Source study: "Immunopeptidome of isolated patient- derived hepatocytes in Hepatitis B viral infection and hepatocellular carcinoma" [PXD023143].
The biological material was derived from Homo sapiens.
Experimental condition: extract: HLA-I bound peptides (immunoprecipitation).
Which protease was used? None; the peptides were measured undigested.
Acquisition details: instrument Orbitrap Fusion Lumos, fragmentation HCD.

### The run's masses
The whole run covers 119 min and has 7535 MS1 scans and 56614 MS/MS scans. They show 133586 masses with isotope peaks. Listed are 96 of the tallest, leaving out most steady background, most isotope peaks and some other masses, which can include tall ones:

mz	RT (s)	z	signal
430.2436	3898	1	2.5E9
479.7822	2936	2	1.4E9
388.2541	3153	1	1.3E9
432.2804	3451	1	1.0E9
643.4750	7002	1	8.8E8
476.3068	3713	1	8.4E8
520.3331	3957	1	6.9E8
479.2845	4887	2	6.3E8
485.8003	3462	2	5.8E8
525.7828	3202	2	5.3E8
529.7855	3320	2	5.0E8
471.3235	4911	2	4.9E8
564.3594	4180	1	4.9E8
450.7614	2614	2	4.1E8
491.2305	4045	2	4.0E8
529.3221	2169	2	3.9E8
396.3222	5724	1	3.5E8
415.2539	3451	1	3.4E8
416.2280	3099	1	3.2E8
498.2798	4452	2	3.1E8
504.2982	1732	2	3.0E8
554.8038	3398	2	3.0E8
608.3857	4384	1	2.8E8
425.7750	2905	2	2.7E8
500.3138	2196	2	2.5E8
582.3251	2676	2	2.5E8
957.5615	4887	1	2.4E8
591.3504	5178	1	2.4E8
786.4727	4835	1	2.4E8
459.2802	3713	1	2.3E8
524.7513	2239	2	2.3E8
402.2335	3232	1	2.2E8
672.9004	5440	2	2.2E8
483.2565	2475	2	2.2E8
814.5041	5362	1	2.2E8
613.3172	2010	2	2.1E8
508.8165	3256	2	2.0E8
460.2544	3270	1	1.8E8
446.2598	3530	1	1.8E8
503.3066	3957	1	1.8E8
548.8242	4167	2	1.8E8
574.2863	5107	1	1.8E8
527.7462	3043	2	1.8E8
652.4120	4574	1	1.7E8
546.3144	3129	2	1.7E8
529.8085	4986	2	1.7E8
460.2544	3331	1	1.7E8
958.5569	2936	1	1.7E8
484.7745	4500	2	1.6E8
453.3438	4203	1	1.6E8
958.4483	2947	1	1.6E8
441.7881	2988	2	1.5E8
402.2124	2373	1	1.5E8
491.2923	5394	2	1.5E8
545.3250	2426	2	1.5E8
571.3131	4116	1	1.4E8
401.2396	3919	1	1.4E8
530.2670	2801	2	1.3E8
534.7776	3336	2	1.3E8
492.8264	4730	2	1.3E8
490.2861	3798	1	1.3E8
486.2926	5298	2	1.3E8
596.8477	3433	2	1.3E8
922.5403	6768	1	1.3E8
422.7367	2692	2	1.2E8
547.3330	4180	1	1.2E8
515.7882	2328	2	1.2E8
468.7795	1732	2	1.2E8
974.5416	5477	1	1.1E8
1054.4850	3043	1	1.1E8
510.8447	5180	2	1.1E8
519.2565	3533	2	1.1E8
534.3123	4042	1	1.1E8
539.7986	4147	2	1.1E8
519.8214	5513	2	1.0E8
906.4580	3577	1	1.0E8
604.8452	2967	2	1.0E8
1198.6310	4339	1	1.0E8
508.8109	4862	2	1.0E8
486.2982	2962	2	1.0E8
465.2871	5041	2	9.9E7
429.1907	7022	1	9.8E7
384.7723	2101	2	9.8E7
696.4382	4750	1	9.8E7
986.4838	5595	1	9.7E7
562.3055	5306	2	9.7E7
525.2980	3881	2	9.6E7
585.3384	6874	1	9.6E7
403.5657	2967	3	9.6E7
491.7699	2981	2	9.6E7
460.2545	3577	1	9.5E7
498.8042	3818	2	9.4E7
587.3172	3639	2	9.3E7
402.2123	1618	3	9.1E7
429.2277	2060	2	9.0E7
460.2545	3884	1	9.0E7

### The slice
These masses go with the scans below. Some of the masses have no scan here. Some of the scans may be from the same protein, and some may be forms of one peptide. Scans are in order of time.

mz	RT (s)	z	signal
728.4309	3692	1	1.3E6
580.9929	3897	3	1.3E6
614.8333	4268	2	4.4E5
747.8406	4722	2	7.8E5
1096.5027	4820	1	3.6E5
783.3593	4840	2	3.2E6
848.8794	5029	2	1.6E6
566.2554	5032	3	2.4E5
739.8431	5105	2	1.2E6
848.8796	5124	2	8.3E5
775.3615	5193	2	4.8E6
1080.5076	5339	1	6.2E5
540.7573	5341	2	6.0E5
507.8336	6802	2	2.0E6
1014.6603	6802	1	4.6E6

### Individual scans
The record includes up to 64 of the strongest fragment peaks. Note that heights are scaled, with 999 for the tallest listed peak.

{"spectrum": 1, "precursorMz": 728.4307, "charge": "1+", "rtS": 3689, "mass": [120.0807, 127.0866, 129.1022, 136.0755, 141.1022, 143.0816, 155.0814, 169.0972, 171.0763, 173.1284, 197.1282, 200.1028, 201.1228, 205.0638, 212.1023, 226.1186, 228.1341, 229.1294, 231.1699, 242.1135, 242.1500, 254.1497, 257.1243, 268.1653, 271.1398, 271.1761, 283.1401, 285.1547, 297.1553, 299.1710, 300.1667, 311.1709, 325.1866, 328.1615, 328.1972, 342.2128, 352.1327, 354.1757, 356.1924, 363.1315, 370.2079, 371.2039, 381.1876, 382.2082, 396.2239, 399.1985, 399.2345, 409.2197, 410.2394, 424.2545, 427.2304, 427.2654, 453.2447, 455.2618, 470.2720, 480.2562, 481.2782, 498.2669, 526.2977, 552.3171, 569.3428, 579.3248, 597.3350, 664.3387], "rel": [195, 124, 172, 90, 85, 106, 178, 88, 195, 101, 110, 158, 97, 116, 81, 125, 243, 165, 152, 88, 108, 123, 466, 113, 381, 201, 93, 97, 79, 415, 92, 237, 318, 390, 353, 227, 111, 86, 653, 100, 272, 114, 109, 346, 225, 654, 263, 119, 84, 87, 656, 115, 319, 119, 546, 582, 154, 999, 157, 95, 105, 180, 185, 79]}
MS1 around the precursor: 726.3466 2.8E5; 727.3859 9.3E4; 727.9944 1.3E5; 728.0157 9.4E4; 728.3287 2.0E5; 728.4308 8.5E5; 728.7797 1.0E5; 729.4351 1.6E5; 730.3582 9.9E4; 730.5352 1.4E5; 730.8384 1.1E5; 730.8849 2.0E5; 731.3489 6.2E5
Possible sequences:
1. AAVGAGAVL	0.55
2. GAVAGAAVL	0.20
3. AAAAAAAVI	0.15
The fragments do not clearly separate these candidates.
What each peak is for the first candidate: 231.1699: y2, 143.0816: b2, 242.1500: b3, 299.1710: b4, 370.2079: b5, 427.2304: b6, 498.2669: b7, 597.3350: b8, 409.2197: b6-18, 480.2562: b7-18, 579.3248: b8-18, 271.1761: a4, 342.2128: a5, 399.2345: a6, 470.2720: a7, 569.3428: a8, 200.1028: int. AGA, 228.1341: int. AVG, 257.1243: int. GAGA, 285.1547: int. VGAG

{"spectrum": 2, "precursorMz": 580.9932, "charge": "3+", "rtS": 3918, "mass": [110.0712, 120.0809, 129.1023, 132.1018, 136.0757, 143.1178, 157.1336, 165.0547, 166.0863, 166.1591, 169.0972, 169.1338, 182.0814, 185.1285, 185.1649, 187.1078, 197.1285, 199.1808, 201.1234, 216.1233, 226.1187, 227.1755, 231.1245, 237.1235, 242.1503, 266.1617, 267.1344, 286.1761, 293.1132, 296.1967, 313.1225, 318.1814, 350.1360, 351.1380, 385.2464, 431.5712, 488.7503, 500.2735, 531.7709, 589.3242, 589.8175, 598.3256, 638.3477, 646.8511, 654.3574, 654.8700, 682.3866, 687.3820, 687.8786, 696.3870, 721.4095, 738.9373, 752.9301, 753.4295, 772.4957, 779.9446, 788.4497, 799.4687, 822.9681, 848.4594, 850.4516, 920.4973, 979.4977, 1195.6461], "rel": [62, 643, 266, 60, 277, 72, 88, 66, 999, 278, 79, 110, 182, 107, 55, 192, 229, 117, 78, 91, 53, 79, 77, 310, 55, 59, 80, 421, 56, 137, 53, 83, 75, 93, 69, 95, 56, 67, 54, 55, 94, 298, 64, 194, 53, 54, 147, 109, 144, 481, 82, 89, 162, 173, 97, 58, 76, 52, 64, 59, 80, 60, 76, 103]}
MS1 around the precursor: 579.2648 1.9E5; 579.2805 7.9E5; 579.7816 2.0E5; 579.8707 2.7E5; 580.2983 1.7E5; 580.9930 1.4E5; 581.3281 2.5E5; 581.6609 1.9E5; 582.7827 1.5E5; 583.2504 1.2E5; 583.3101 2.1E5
Possible sequences:
1. KHTSSLKVANEPVLAF	0.99
What each peak is: 166.0863: y1, 237.1235: y2, 687.8786: y13^2, 266.1617: b2, 654.3574: b6, 1195.6461: b11, 598.3256: b11^2, 646.8511: b12^2, 696.3870: b13^2, 752.9301: b14^2, 788.4497: b15^2, 589.3242: b11-18^2, 589.8175: b11-17^2, 687.3820: b13-18^2, 157.1336: int. LA-28, 169.1338: int. PV-28, 185.1285: int. LA, 197.1285: int. PV, 201.1234: int. SL, 110.0712: imm H, 120.0809: imm F, 753.4295: b14^2 M+1

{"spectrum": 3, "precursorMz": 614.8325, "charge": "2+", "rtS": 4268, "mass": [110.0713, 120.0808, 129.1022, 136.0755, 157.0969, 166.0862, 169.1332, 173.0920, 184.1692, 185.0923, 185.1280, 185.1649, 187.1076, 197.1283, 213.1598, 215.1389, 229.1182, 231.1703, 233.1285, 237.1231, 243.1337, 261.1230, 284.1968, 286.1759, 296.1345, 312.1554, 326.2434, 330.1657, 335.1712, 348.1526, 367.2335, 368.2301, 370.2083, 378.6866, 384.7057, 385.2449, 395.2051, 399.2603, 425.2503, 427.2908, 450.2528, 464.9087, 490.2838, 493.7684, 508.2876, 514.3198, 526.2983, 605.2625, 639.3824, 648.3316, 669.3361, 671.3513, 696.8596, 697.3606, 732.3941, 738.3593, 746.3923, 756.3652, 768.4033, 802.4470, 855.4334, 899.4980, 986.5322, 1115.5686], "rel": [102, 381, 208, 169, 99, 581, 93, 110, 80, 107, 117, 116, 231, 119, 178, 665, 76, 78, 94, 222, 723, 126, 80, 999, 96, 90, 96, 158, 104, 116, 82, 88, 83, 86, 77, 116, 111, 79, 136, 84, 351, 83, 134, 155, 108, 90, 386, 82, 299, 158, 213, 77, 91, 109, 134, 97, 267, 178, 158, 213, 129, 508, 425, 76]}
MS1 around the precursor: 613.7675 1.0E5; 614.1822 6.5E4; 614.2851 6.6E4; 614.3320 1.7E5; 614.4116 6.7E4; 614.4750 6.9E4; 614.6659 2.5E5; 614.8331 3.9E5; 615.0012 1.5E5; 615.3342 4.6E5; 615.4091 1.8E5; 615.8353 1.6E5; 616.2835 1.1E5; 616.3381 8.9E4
Possible sequences:
1. LESPYITGHVL	0.99
What each peak is: 231.1703: y2, 368.2301: y3, 425.2503: y4, 526.2983: y5, 639.3824: y6, 802.4470: y7, 899.4980: y8, 450.2528: y8^2, 986.5322: y9, 493.7684: y9^2, 1115.5686: y10, 243.1337: b2, 330.1657: b3, 213.1598: y2-18, 508.2876: y5-18, 312.1554: b3-18, 215.1389: a2, 296.1345: int. TGH, 348.1526: int. SPY, 395.2051: int. TGHV, 669.3361: int. PYITGH, 110.0713: imm H, 136.0755: imm Y

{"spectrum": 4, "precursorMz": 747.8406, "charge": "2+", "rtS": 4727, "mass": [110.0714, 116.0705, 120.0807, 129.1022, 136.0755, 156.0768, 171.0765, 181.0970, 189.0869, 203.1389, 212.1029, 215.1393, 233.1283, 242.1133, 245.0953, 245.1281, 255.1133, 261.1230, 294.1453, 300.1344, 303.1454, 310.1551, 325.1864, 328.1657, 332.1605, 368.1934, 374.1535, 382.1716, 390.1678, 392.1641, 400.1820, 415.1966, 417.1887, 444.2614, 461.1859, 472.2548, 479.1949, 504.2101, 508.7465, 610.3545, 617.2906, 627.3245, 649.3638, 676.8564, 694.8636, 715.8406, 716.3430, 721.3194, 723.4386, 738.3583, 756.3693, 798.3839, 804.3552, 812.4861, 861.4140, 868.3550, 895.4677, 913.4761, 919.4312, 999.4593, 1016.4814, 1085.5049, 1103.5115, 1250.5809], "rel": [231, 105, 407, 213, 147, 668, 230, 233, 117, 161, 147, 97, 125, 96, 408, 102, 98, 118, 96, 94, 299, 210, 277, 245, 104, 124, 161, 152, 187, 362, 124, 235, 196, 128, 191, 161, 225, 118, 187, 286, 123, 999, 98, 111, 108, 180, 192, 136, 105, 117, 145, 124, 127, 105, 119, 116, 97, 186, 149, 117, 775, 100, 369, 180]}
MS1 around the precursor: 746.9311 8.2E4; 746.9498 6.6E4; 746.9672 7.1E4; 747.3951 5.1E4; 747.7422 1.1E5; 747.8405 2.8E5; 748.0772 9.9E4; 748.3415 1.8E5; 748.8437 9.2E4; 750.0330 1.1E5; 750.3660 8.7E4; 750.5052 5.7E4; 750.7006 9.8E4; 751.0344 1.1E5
Possible sequences:
1. M(+15.99)PFSPYEPLNFH	0.99
What each peak is: 156.0768: y1, 303.1454: y2, 417.1887: y3, 627.3245: y5, 756.3693: y6, 919.4312: y7, 1016.4814: y8, 508.7465: y8^2, 1103.5115: y9, 1250.5809: y10, 245.0953: b2, 392.1641: b3, 479.1949: b4, 868.3550: b7, 738.3583: y6-18, 999.4593: y8-17, 1085.5049: y9-18, 181.0970: b2-64, 328.1657: b3-64, 374.1535: b3-18, 415.1966: b4-64, 461.1859: b4-18, 804.3552: b7-64, 715.8406: prec-64^2, 233.1283: int. PY-28, 245.1281: int. PF, 261.1230: int. PY, 325.1864: int. PLN, 332.1605: int. PFS, 390.1678: int. PYE, 472.2548: int. PLNF, 721.3194: int. PFSPYE, 110.0714: imm H, 120.0807: imm F, 136.0755: imm Y, 716.3430: prec-64^2 M+1

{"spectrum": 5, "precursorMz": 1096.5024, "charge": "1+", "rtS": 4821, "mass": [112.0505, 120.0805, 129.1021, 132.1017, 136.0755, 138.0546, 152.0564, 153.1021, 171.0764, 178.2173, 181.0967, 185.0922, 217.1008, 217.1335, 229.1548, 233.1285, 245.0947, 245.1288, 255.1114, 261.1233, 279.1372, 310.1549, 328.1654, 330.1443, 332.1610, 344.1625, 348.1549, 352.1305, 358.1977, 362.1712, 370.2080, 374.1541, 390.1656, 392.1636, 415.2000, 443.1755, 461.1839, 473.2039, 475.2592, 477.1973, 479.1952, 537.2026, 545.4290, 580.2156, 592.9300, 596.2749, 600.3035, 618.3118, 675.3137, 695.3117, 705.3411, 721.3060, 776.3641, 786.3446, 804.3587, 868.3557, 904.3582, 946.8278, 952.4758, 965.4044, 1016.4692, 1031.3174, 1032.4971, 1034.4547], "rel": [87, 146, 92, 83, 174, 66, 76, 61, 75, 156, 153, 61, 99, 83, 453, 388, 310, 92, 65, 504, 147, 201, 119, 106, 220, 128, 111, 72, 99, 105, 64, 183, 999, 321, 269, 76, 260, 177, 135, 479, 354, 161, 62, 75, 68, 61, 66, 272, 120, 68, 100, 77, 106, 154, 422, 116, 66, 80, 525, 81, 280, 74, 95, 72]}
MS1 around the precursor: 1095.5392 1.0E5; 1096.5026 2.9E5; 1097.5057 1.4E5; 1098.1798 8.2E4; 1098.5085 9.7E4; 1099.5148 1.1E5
Compared with scan 4, this peptide measures about 398.17 Da lighter. The peaks in common include scan 4's b2, b3, b4 and b7. Moved by the same mass: scan 4's y5 to 229.1548 (y2 here), y6 to 358.1977 (y3 here), y8 to 618.3118 (y5 here), y9 to 705.3411 (y6 here).
Possible sequences:
1. M(+15.99)PFSPYEPL	0.99
What each peak is: 132.1017: y1, 229.1548: y2, 358.1977: y3, 618.3118: y5, 705.3411: y6, 245.0947: b2, 392.1636: b3, 479.1952: b4, 868.3557: b7, 965.4044: b8, 600.3035: y5-18, 181.0967: b2-64, 328.1654: b3-64, 415.2000: b4-64, 461.1839: b4-18, 675.3137: b6-64, 721.3060: b6-18, 804.3587: b7-64, 217.1008: a2, 1032.4971: prec-64, 330.1443: int. SPY-18, 332.1610: int. PFS, 348.1549: int. SPY, 390.1656: int. PYE, 477.1973: int. SPYE, 120.0805: imm F, 136.0755: imm Y

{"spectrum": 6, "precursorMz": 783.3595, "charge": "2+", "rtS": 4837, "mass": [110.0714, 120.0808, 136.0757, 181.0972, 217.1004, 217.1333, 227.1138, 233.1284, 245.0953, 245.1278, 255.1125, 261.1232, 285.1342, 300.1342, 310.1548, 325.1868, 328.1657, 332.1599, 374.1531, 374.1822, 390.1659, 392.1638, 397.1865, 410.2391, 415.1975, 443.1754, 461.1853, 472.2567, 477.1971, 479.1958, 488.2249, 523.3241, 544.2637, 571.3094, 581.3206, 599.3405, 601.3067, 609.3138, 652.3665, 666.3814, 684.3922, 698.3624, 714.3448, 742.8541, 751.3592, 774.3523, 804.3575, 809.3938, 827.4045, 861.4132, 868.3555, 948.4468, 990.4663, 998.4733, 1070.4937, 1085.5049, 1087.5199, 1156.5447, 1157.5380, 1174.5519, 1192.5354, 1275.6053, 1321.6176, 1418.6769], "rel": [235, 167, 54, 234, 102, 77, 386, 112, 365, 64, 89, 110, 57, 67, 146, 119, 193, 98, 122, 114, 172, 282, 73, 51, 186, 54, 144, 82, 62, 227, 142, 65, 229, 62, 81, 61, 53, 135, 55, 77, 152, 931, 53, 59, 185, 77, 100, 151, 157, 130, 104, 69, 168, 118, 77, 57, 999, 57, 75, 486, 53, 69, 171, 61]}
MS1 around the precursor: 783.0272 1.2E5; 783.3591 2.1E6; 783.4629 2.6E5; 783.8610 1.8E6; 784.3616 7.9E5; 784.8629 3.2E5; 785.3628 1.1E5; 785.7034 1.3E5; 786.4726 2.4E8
Against scan 4, the neutral mass is about 71.04 Da heavier. Shared peaks include scan 4's b2, b3, b4 and b7. Shifted by that mass: scan 4's y1 to 227.1138 (y2 here), y2 to 374.1822 (y3 here), y3 to 488.2249 (y4 here), y5 to 698.3624 (y6 here), y6 to 827.4045 (y7 here).
Possible sequences:
1. M(+15.99)PFSPYEPLNFHA	0.99
What each peak is: 227.1138: y2, 374.1822: y3, 488.2249: y4, 601.3067: y5, 698.3624: y6, 827.4045: y7, 990.4663: y8, 1087.5199: y9, 544.2637: y9^2, 1174.5519: y10, 1321.6176: y11, 1418.6769: y12, 245.0953: b2, 392.1638: b3, 479.1958: b4, 868.3555: b7, 1192.5354: b10, 809.3938: y7-18, 1070.4937: y9-17, 1156.5447: y10-18, 181.0972: b2-64, 328.1657: b3-64, 374.1531: b3-18, 415.1975: b4-64, 461.1853: b4-18, 804.3575: b7-64, 1275.6053: b11-64, 217.1004: a2, 751.3592: prec-64^2, 774.3523: prec-18^2, 217.1333: int. PF-28, 233.1284: int. PY-28, 245.1278: int. PF, 261.1232: int. PY, 285.1342: int. FH, 325.1868: int. PLN, 332.1599: int. PFS, 390.1659: int. PYE, 472.2567: int. PLNF, 477.1971: int. SPYE, 609.3138: int. PLNFH, 714.3448: int. PYEPLN, 110.0714: imm H, 120.0808: imm F, 136.0757: imm Y, 1157.5380: y10-18 M+1

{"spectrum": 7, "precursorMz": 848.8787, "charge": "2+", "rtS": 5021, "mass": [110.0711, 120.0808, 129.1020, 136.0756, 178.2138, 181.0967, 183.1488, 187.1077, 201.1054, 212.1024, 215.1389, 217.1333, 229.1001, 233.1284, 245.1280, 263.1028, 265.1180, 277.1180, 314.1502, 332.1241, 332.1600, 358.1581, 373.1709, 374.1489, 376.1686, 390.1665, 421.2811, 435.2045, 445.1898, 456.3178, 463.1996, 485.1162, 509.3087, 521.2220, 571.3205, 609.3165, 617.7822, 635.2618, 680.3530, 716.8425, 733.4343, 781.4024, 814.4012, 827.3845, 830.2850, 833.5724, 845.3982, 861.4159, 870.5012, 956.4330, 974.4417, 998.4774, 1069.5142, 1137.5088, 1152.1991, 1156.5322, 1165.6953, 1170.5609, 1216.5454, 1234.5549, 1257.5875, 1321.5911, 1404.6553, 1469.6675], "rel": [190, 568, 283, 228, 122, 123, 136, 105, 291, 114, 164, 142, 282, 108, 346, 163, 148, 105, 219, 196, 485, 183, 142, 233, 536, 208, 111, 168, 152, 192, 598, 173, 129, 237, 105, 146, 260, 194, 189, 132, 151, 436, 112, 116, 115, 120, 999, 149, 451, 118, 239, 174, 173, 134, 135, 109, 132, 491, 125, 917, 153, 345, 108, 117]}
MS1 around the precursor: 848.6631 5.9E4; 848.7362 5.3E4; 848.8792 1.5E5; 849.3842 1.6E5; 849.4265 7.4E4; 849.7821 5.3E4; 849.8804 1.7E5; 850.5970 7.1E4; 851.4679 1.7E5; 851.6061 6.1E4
Possible sequences:
1. MPFSPYEPLNFHAM(+15.99)	0.99
What each peak is: 374.1489: y3, 521.2220: y4, 635.2618: y5, 845.3982: y7, 974.4417: y8, 1137.5088: y9, 1234.5549: y10, 617.7822: y10^2, 1321.5911: y11, 229.1001: b2, 376.1686: b3, 463.1996: b4, 781.4024: y7-64, 956.4330: y8-18, 1170.5609: y10-64, 1216.5454: y10-18, 1257.5875: y11-64, 1404.6553: y12-64, 358.1581: b3-18, 445.1898: b4-18, 201.1054: a2, 435.2045: a4, 217.1333: int. PF-28, 245.1280: int. PF, 314.1502: int. PFS-18, 332.1600: int. PFS, 390.1665: int. PYE, 609.3165: int. PLNFH, 680.3530: int. PLNFHA, 110.0711: imm H, 120.0808: imm F, 136.0756: imm Y

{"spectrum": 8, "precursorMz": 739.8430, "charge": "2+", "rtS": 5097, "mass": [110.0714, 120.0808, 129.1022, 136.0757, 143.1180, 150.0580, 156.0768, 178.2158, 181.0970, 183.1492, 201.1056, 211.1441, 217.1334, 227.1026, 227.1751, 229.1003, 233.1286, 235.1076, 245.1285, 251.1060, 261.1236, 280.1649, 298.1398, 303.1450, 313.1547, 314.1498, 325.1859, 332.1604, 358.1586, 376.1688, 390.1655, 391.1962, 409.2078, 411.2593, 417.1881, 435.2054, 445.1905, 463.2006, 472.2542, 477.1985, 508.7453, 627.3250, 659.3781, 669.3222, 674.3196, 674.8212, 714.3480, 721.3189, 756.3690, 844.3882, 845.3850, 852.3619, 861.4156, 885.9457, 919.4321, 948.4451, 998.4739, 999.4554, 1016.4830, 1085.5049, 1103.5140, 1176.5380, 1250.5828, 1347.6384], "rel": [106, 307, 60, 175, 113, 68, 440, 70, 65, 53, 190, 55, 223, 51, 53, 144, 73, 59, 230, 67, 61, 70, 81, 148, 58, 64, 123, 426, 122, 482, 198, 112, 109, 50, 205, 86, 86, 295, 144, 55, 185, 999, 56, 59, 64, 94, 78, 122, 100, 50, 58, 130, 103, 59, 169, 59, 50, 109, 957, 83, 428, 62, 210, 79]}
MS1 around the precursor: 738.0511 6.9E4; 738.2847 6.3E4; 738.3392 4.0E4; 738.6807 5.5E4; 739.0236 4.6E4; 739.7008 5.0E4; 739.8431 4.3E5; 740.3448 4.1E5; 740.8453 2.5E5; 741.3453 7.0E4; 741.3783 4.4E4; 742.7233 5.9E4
Against scan 4, this peptide measures about 16.00 Da lighter. The peaks in common include that scan's y3, y5, y6, y7, y8, y8^2, y9 and y10. Shifted by that mass: that scan's b2 to 229.1003, b3 to 376.1688, b4 to 463.2006, b7 to 852.3619.
Possible sequences:
1. MPFSPYEPLNFH	0.99
What each peak is: 156.0768: y1, 303.1450: y2, 417.1881: y3, 627.3250: y5, 756.3690: y6, 919.4321: y7, 1016.4830: y8, 508.7453: y8^2, 1103.5140: y9, 1250.5828: y10, 1347.6384: y11, 674.3196: y11^2, 229.1003: b2, 376.1688: b3, 463.2006: b4, 852.3619: b7, 1176.5380: b10, 998.4739: y8-18, 999.4554: y8-17, 1085.5049: y9-18, 358.1586: b3-18, 445.1905: b4-18, 201.1056: a2, 435.2054: a4, 183.1492: int. PL-28, 211.1441: int. PL, 217.1334: int. PF-28, 227.1026: int. EP, 233.1286: int. PY-28, 235.1076: int. FS, 245.1285: int. PF, 261.1236: int. PY, 314.1498: int. PFS-18, 325.1859: int. PLN, 332.1604: int. PFS, 390.1655: int. PYE, 472.2542: int. PLNF, 477.1985: int. SPYE, 714.3480: int. PYEPLN, 721.3189: int. PFSPYE, 110.0714: imm H, 120.0808: imm F, 136.0757: imm Y, 674.8212: y11^2 M+1

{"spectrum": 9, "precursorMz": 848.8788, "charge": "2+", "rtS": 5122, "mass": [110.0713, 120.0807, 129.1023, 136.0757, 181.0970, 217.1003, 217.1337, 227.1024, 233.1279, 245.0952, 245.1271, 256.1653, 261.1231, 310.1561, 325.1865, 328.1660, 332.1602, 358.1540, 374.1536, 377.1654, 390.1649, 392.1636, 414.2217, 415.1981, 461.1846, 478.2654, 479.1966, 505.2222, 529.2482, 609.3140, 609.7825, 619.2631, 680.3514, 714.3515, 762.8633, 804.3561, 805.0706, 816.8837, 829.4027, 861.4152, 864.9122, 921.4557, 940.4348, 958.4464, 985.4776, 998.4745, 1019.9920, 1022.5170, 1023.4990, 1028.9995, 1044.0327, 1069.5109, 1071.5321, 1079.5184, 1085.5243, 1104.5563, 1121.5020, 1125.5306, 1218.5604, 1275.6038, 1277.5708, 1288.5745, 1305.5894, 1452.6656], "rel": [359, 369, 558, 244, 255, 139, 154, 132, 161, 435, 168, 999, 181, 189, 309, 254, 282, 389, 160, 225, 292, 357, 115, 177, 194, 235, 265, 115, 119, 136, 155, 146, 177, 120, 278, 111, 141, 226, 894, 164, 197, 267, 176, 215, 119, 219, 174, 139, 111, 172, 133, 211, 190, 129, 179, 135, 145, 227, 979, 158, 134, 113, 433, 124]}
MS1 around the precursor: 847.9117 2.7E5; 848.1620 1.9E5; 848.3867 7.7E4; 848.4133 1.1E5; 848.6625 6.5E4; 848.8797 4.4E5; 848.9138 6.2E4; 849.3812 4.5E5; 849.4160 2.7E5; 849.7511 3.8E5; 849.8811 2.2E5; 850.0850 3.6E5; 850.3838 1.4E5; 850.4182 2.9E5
Relative to scan 6, the neutral mass is about 131.04 Da heavier. The peaks in common include that scan's b2, b3 and b4. Moved by the same mass: scan 6's y2 to 358.1540 (y3 here), y3 to 505.2222 (y4 here), y4 to 619.2631 (y5 here), y6 to 829.4027 (y7 here), y7 to 958.4464 (y8 here).
Possible sequences:
1. M(+15.99)PFSPYEPLNFHAM	0.99
What each peak is: 358.1540: y3, 505.2222: y4, 619.2631: y5, 829.4027: y7, 415.1981: y7^2, 958.4464: y8, 1121.5020: y9, 1218.5604: y10, 609.7825: y10^2, 1305.5894: y11, 1452.6656: y12, 245.0952: b2, 392.1636: b3, 479.1966: b4, 940.4348: y8-18, 1288.5745: y11-17, 181.0970: b2-64, 328.1660: b3-64, 374.1536: b3-18, 461.1846: b4-18, 804.3561: b7-64, 1275.6038: b11-64, 217.1003: a2, 816.8837: prec-64^2, 217.1337: int. PF-28, 227.1024: int. EP, 233.1279: int. PY-28, 245.1271: int. PF, 261.1231: int. PY, 325.1865: int. PLN, 332.1602: int. PFS, 390.1649: int. PYE, 609.3140: int. PLNFH, 680.3514: int. PLNFHA, 110.0713: imm H, 120.0807: imm F, 136.0757: imm Y

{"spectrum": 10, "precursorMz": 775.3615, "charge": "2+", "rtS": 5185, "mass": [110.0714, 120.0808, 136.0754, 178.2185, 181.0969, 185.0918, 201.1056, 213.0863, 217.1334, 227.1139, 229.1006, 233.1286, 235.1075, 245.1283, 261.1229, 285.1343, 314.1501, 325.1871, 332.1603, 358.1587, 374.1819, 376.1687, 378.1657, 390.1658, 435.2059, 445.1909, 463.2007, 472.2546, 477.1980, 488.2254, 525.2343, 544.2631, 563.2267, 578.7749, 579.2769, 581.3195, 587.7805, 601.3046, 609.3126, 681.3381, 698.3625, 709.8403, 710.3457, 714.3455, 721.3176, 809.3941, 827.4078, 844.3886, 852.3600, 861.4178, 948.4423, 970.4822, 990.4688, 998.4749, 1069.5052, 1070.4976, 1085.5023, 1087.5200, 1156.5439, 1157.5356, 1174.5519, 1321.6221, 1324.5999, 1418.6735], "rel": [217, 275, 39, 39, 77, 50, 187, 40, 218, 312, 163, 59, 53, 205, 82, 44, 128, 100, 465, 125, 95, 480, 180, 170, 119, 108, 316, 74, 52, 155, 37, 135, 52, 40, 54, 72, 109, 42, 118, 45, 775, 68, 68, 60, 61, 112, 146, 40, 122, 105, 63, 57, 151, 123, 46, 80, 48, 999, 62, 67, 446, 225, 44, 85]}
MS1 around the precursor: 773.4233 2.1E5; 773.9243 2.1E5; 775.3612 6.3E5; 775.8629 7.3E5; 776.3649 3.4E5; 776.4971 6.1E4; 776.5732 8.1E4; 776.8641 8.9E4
Relative to scan 6, the neutral mass is about 16.00 Da lighter. Recurring here: scan 6's y6, y7, y8, y9, y9^2, y10, y11 and y12. Shifted by that mass: scan 6's b2 to 229.1006, b3 to 376.1687, b4 to 463.2007, b7 to 852.3600.
Possible sequences:
1. MPFSPYEPLNFHA	0.99
What each peak is: 227.1139: y2, 374.1819: y3, 488.2254: y4, 601.3046: y5, 698.3625: y6, 827.4078: y7, 990.4688: y8, 1087.5200: y9, 544.2631: y9^2, 1174.5519: y10, 587.7805: y10^2, 1321.6221: y11, 1418.6735: y12, 709.8403: y12^2, 229.1006: b2, 376.1687: b3, 463.2007: b4, 852.3600: b7, 681.3381: y6-17, 809.3941: y7-18, 1069.5052: y9-18, 1070.4976: y9-17, 1156.5439: y10-18, 1157.5356: y10-17, 578.7749: y10-18^2, 358.1587: b3-18, 445.1909: b4-18, 201.1056: a2, 435.2059: a4, 185.0918: int. SP, 217.1334: int. PF-28, 233.1286: int. PY-28, 235.1075: int. FS, 245.1283: int. PF, 261.1229: int. PY, 285.1343: int. FH, 314.1501: int. PFS-18, 325.1871: int. PLN, 332.1603: int. PFS, 390.1658: int. PYE, 472.2546: int. PLNF, 477.1980: int. SPYE, 609.3126: int. PLNFH, 714.3455: int. PYEPLN, 721.3176: int. PFSPYE, 110.0714: imm H, 120.0808: imm F, 136.0754: imm Y, 579.2769: y10-18^2 M+1, 710.3457: y12^2 M+1

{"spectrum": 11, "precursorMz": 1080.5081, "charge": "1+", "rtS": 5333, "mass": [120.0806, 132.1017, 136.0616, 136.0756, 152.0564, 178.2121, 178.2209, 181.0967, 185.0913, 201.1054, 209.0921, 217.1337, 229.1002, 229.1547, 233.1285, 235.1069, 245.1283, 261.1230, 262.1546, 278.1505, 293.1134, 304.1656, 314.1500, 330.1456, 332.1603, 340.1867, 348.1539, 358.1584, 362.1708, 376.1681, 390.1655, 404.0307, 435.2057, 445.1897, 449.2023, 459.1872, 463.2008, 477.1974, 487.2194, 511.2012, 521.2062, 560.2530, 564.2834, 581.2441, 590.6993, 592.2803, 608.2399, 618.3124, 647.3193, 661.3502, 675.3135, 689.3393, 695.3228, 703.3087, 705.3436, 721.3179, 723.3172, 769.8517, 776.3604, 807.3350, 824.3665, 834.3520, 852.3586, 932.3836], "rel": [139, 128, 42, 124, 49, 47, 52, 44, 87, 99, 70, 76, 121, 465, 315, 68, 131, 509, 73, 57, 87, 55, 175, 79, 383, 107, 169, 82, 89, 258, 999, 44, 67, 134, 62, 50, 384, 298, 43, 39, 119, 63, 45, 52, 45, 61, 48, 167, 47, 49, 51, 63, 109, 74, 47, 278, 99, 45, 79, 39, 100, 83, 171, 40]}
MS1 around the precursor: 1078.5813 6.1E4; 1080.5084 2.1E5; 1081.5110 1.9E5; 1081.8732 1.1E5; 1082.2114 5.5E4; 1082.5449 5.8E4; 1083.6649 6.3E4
Against scan 5, the neutral mass is about 15.99 Da lighter. The peaks in common include scan 5's y1, y2, y5 and y6. Moved by the same mass: that scan's b2 to 229.1002, b3 to 376.1681, b4 to 463.2008, b7 to 852.3586.
Possible sequences:
1. MPFSPYEPL	0.99
What each peak is: 132.1017: y1, 229.1547: y2, 618.3124: y5, 705.3436: y6, 229.1002: b2, 376.1681: b3, 463.2008: b4, 560.2530: b5, 723.3172: b6, 852.3586: b7, 340.1867: y3-18, 445.1897: b4-18, 834.3520: b7-18, 201.1054: a2, 435.2057: a4, 695.3228: a6, 824.3665: a7, 314.1500: int. PFS-18, 330.1456: int. SPY-18, 332.1603: int. PFS, 348.1539: int. SPY, 390.1655: int. PYE, 477.1974: int. SPYE, 487.2194: int. PYEP, 721.3179: int. PFSPYE, 120.0806: imm F, 136.0756: imm Y

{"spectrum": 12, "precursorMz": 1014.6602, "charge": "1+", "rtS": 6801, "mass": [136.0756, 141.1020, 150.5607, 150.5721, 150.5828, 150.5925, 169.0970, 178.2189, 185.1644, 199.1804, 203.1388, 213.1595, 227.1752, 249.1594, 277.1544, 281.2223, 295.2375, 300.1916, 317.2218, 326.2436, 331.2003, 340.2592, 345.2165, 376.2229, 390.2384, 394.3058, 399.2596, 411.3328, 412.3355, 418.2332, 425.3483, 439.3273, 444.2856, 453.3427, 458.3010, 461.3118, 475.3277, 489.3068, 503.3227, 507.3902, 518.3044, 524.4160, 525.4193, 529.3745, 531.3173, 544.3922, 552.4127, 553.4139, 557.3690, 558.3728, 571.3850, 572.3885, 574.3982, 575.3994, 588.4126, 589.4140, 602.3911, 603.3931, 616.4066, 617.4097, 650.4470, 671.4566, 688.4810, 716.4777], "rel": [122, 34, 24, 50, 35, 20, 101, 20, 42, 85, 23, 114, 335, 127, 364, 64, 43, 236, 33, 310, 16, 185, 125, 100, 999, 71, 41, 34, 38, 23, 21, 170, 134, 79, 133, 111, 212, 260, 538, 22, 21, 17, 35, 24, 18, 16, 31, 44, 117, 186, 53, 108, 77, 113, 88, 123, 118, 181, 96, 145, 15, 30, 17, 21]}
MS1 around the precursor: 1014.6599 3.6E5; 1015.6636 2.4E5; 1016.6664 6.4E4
Possible sequences:
1. LLYLLVPAL	0.99
What each peak is: 203.1388: y2, 300.1916: y3, 399.2596: y4, 227.1752: b2, 390.2384: b3, 503.3227: b4, 616.4066: b5, 199.1804: a2, 475.3277: a4, 588.4126: a5, 326.2436: int. LLV, 489.3068: int. YLLV, 136.0756: imm Y

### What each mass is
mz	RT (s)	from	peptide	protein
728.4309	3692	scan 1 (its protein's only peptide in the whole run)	AAVGAGAVL (uncertain)	TMEM160, if the peptide is right (rests on one peptide)
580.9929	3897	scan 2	KHTSSLKVANEPVLAF	ALDH4A1
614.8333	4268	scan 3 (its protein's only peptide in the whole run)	LESPYITGHVL	CBR4 (rests on one peptide)
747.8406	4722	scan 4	M(+15.99)PFSPYEPLNFH	CLU
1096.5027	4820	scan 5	M(+15.99)PFSPYEPL	CLU
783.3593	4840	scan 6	M(+15.99)PFSPYEPLNFHA	CLU
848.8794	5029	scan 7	MPFSPYEPLNFHAM(+15.99)	CLU
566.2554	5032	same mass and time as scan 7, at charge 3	MPFSPYEPLNFHAM(+15.99)	CLU
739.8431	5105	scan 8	MPFSPYEPLNFH	CLU
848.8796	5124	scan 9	M(+15.99)PFSPYEPLNFHAM	CLU
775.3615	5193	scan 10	MPFSPYEPLNFHA	CLU
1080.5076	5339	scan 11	MPFSPYEPL	CLU
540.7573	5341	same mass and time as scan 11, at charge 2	MPFSPYEPL	CLU
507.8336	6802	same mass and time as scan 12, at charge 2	LLYLLVPAL	C1R
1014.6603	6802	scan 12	LLYLLVPAL	C1R

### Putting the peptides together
- Scans 4, 5, 6, 7, 8, 9, 10 and 11: 4 peptides of Clusterin (CLU, P10909). These scans cover residues 230-243 of its 449 residues.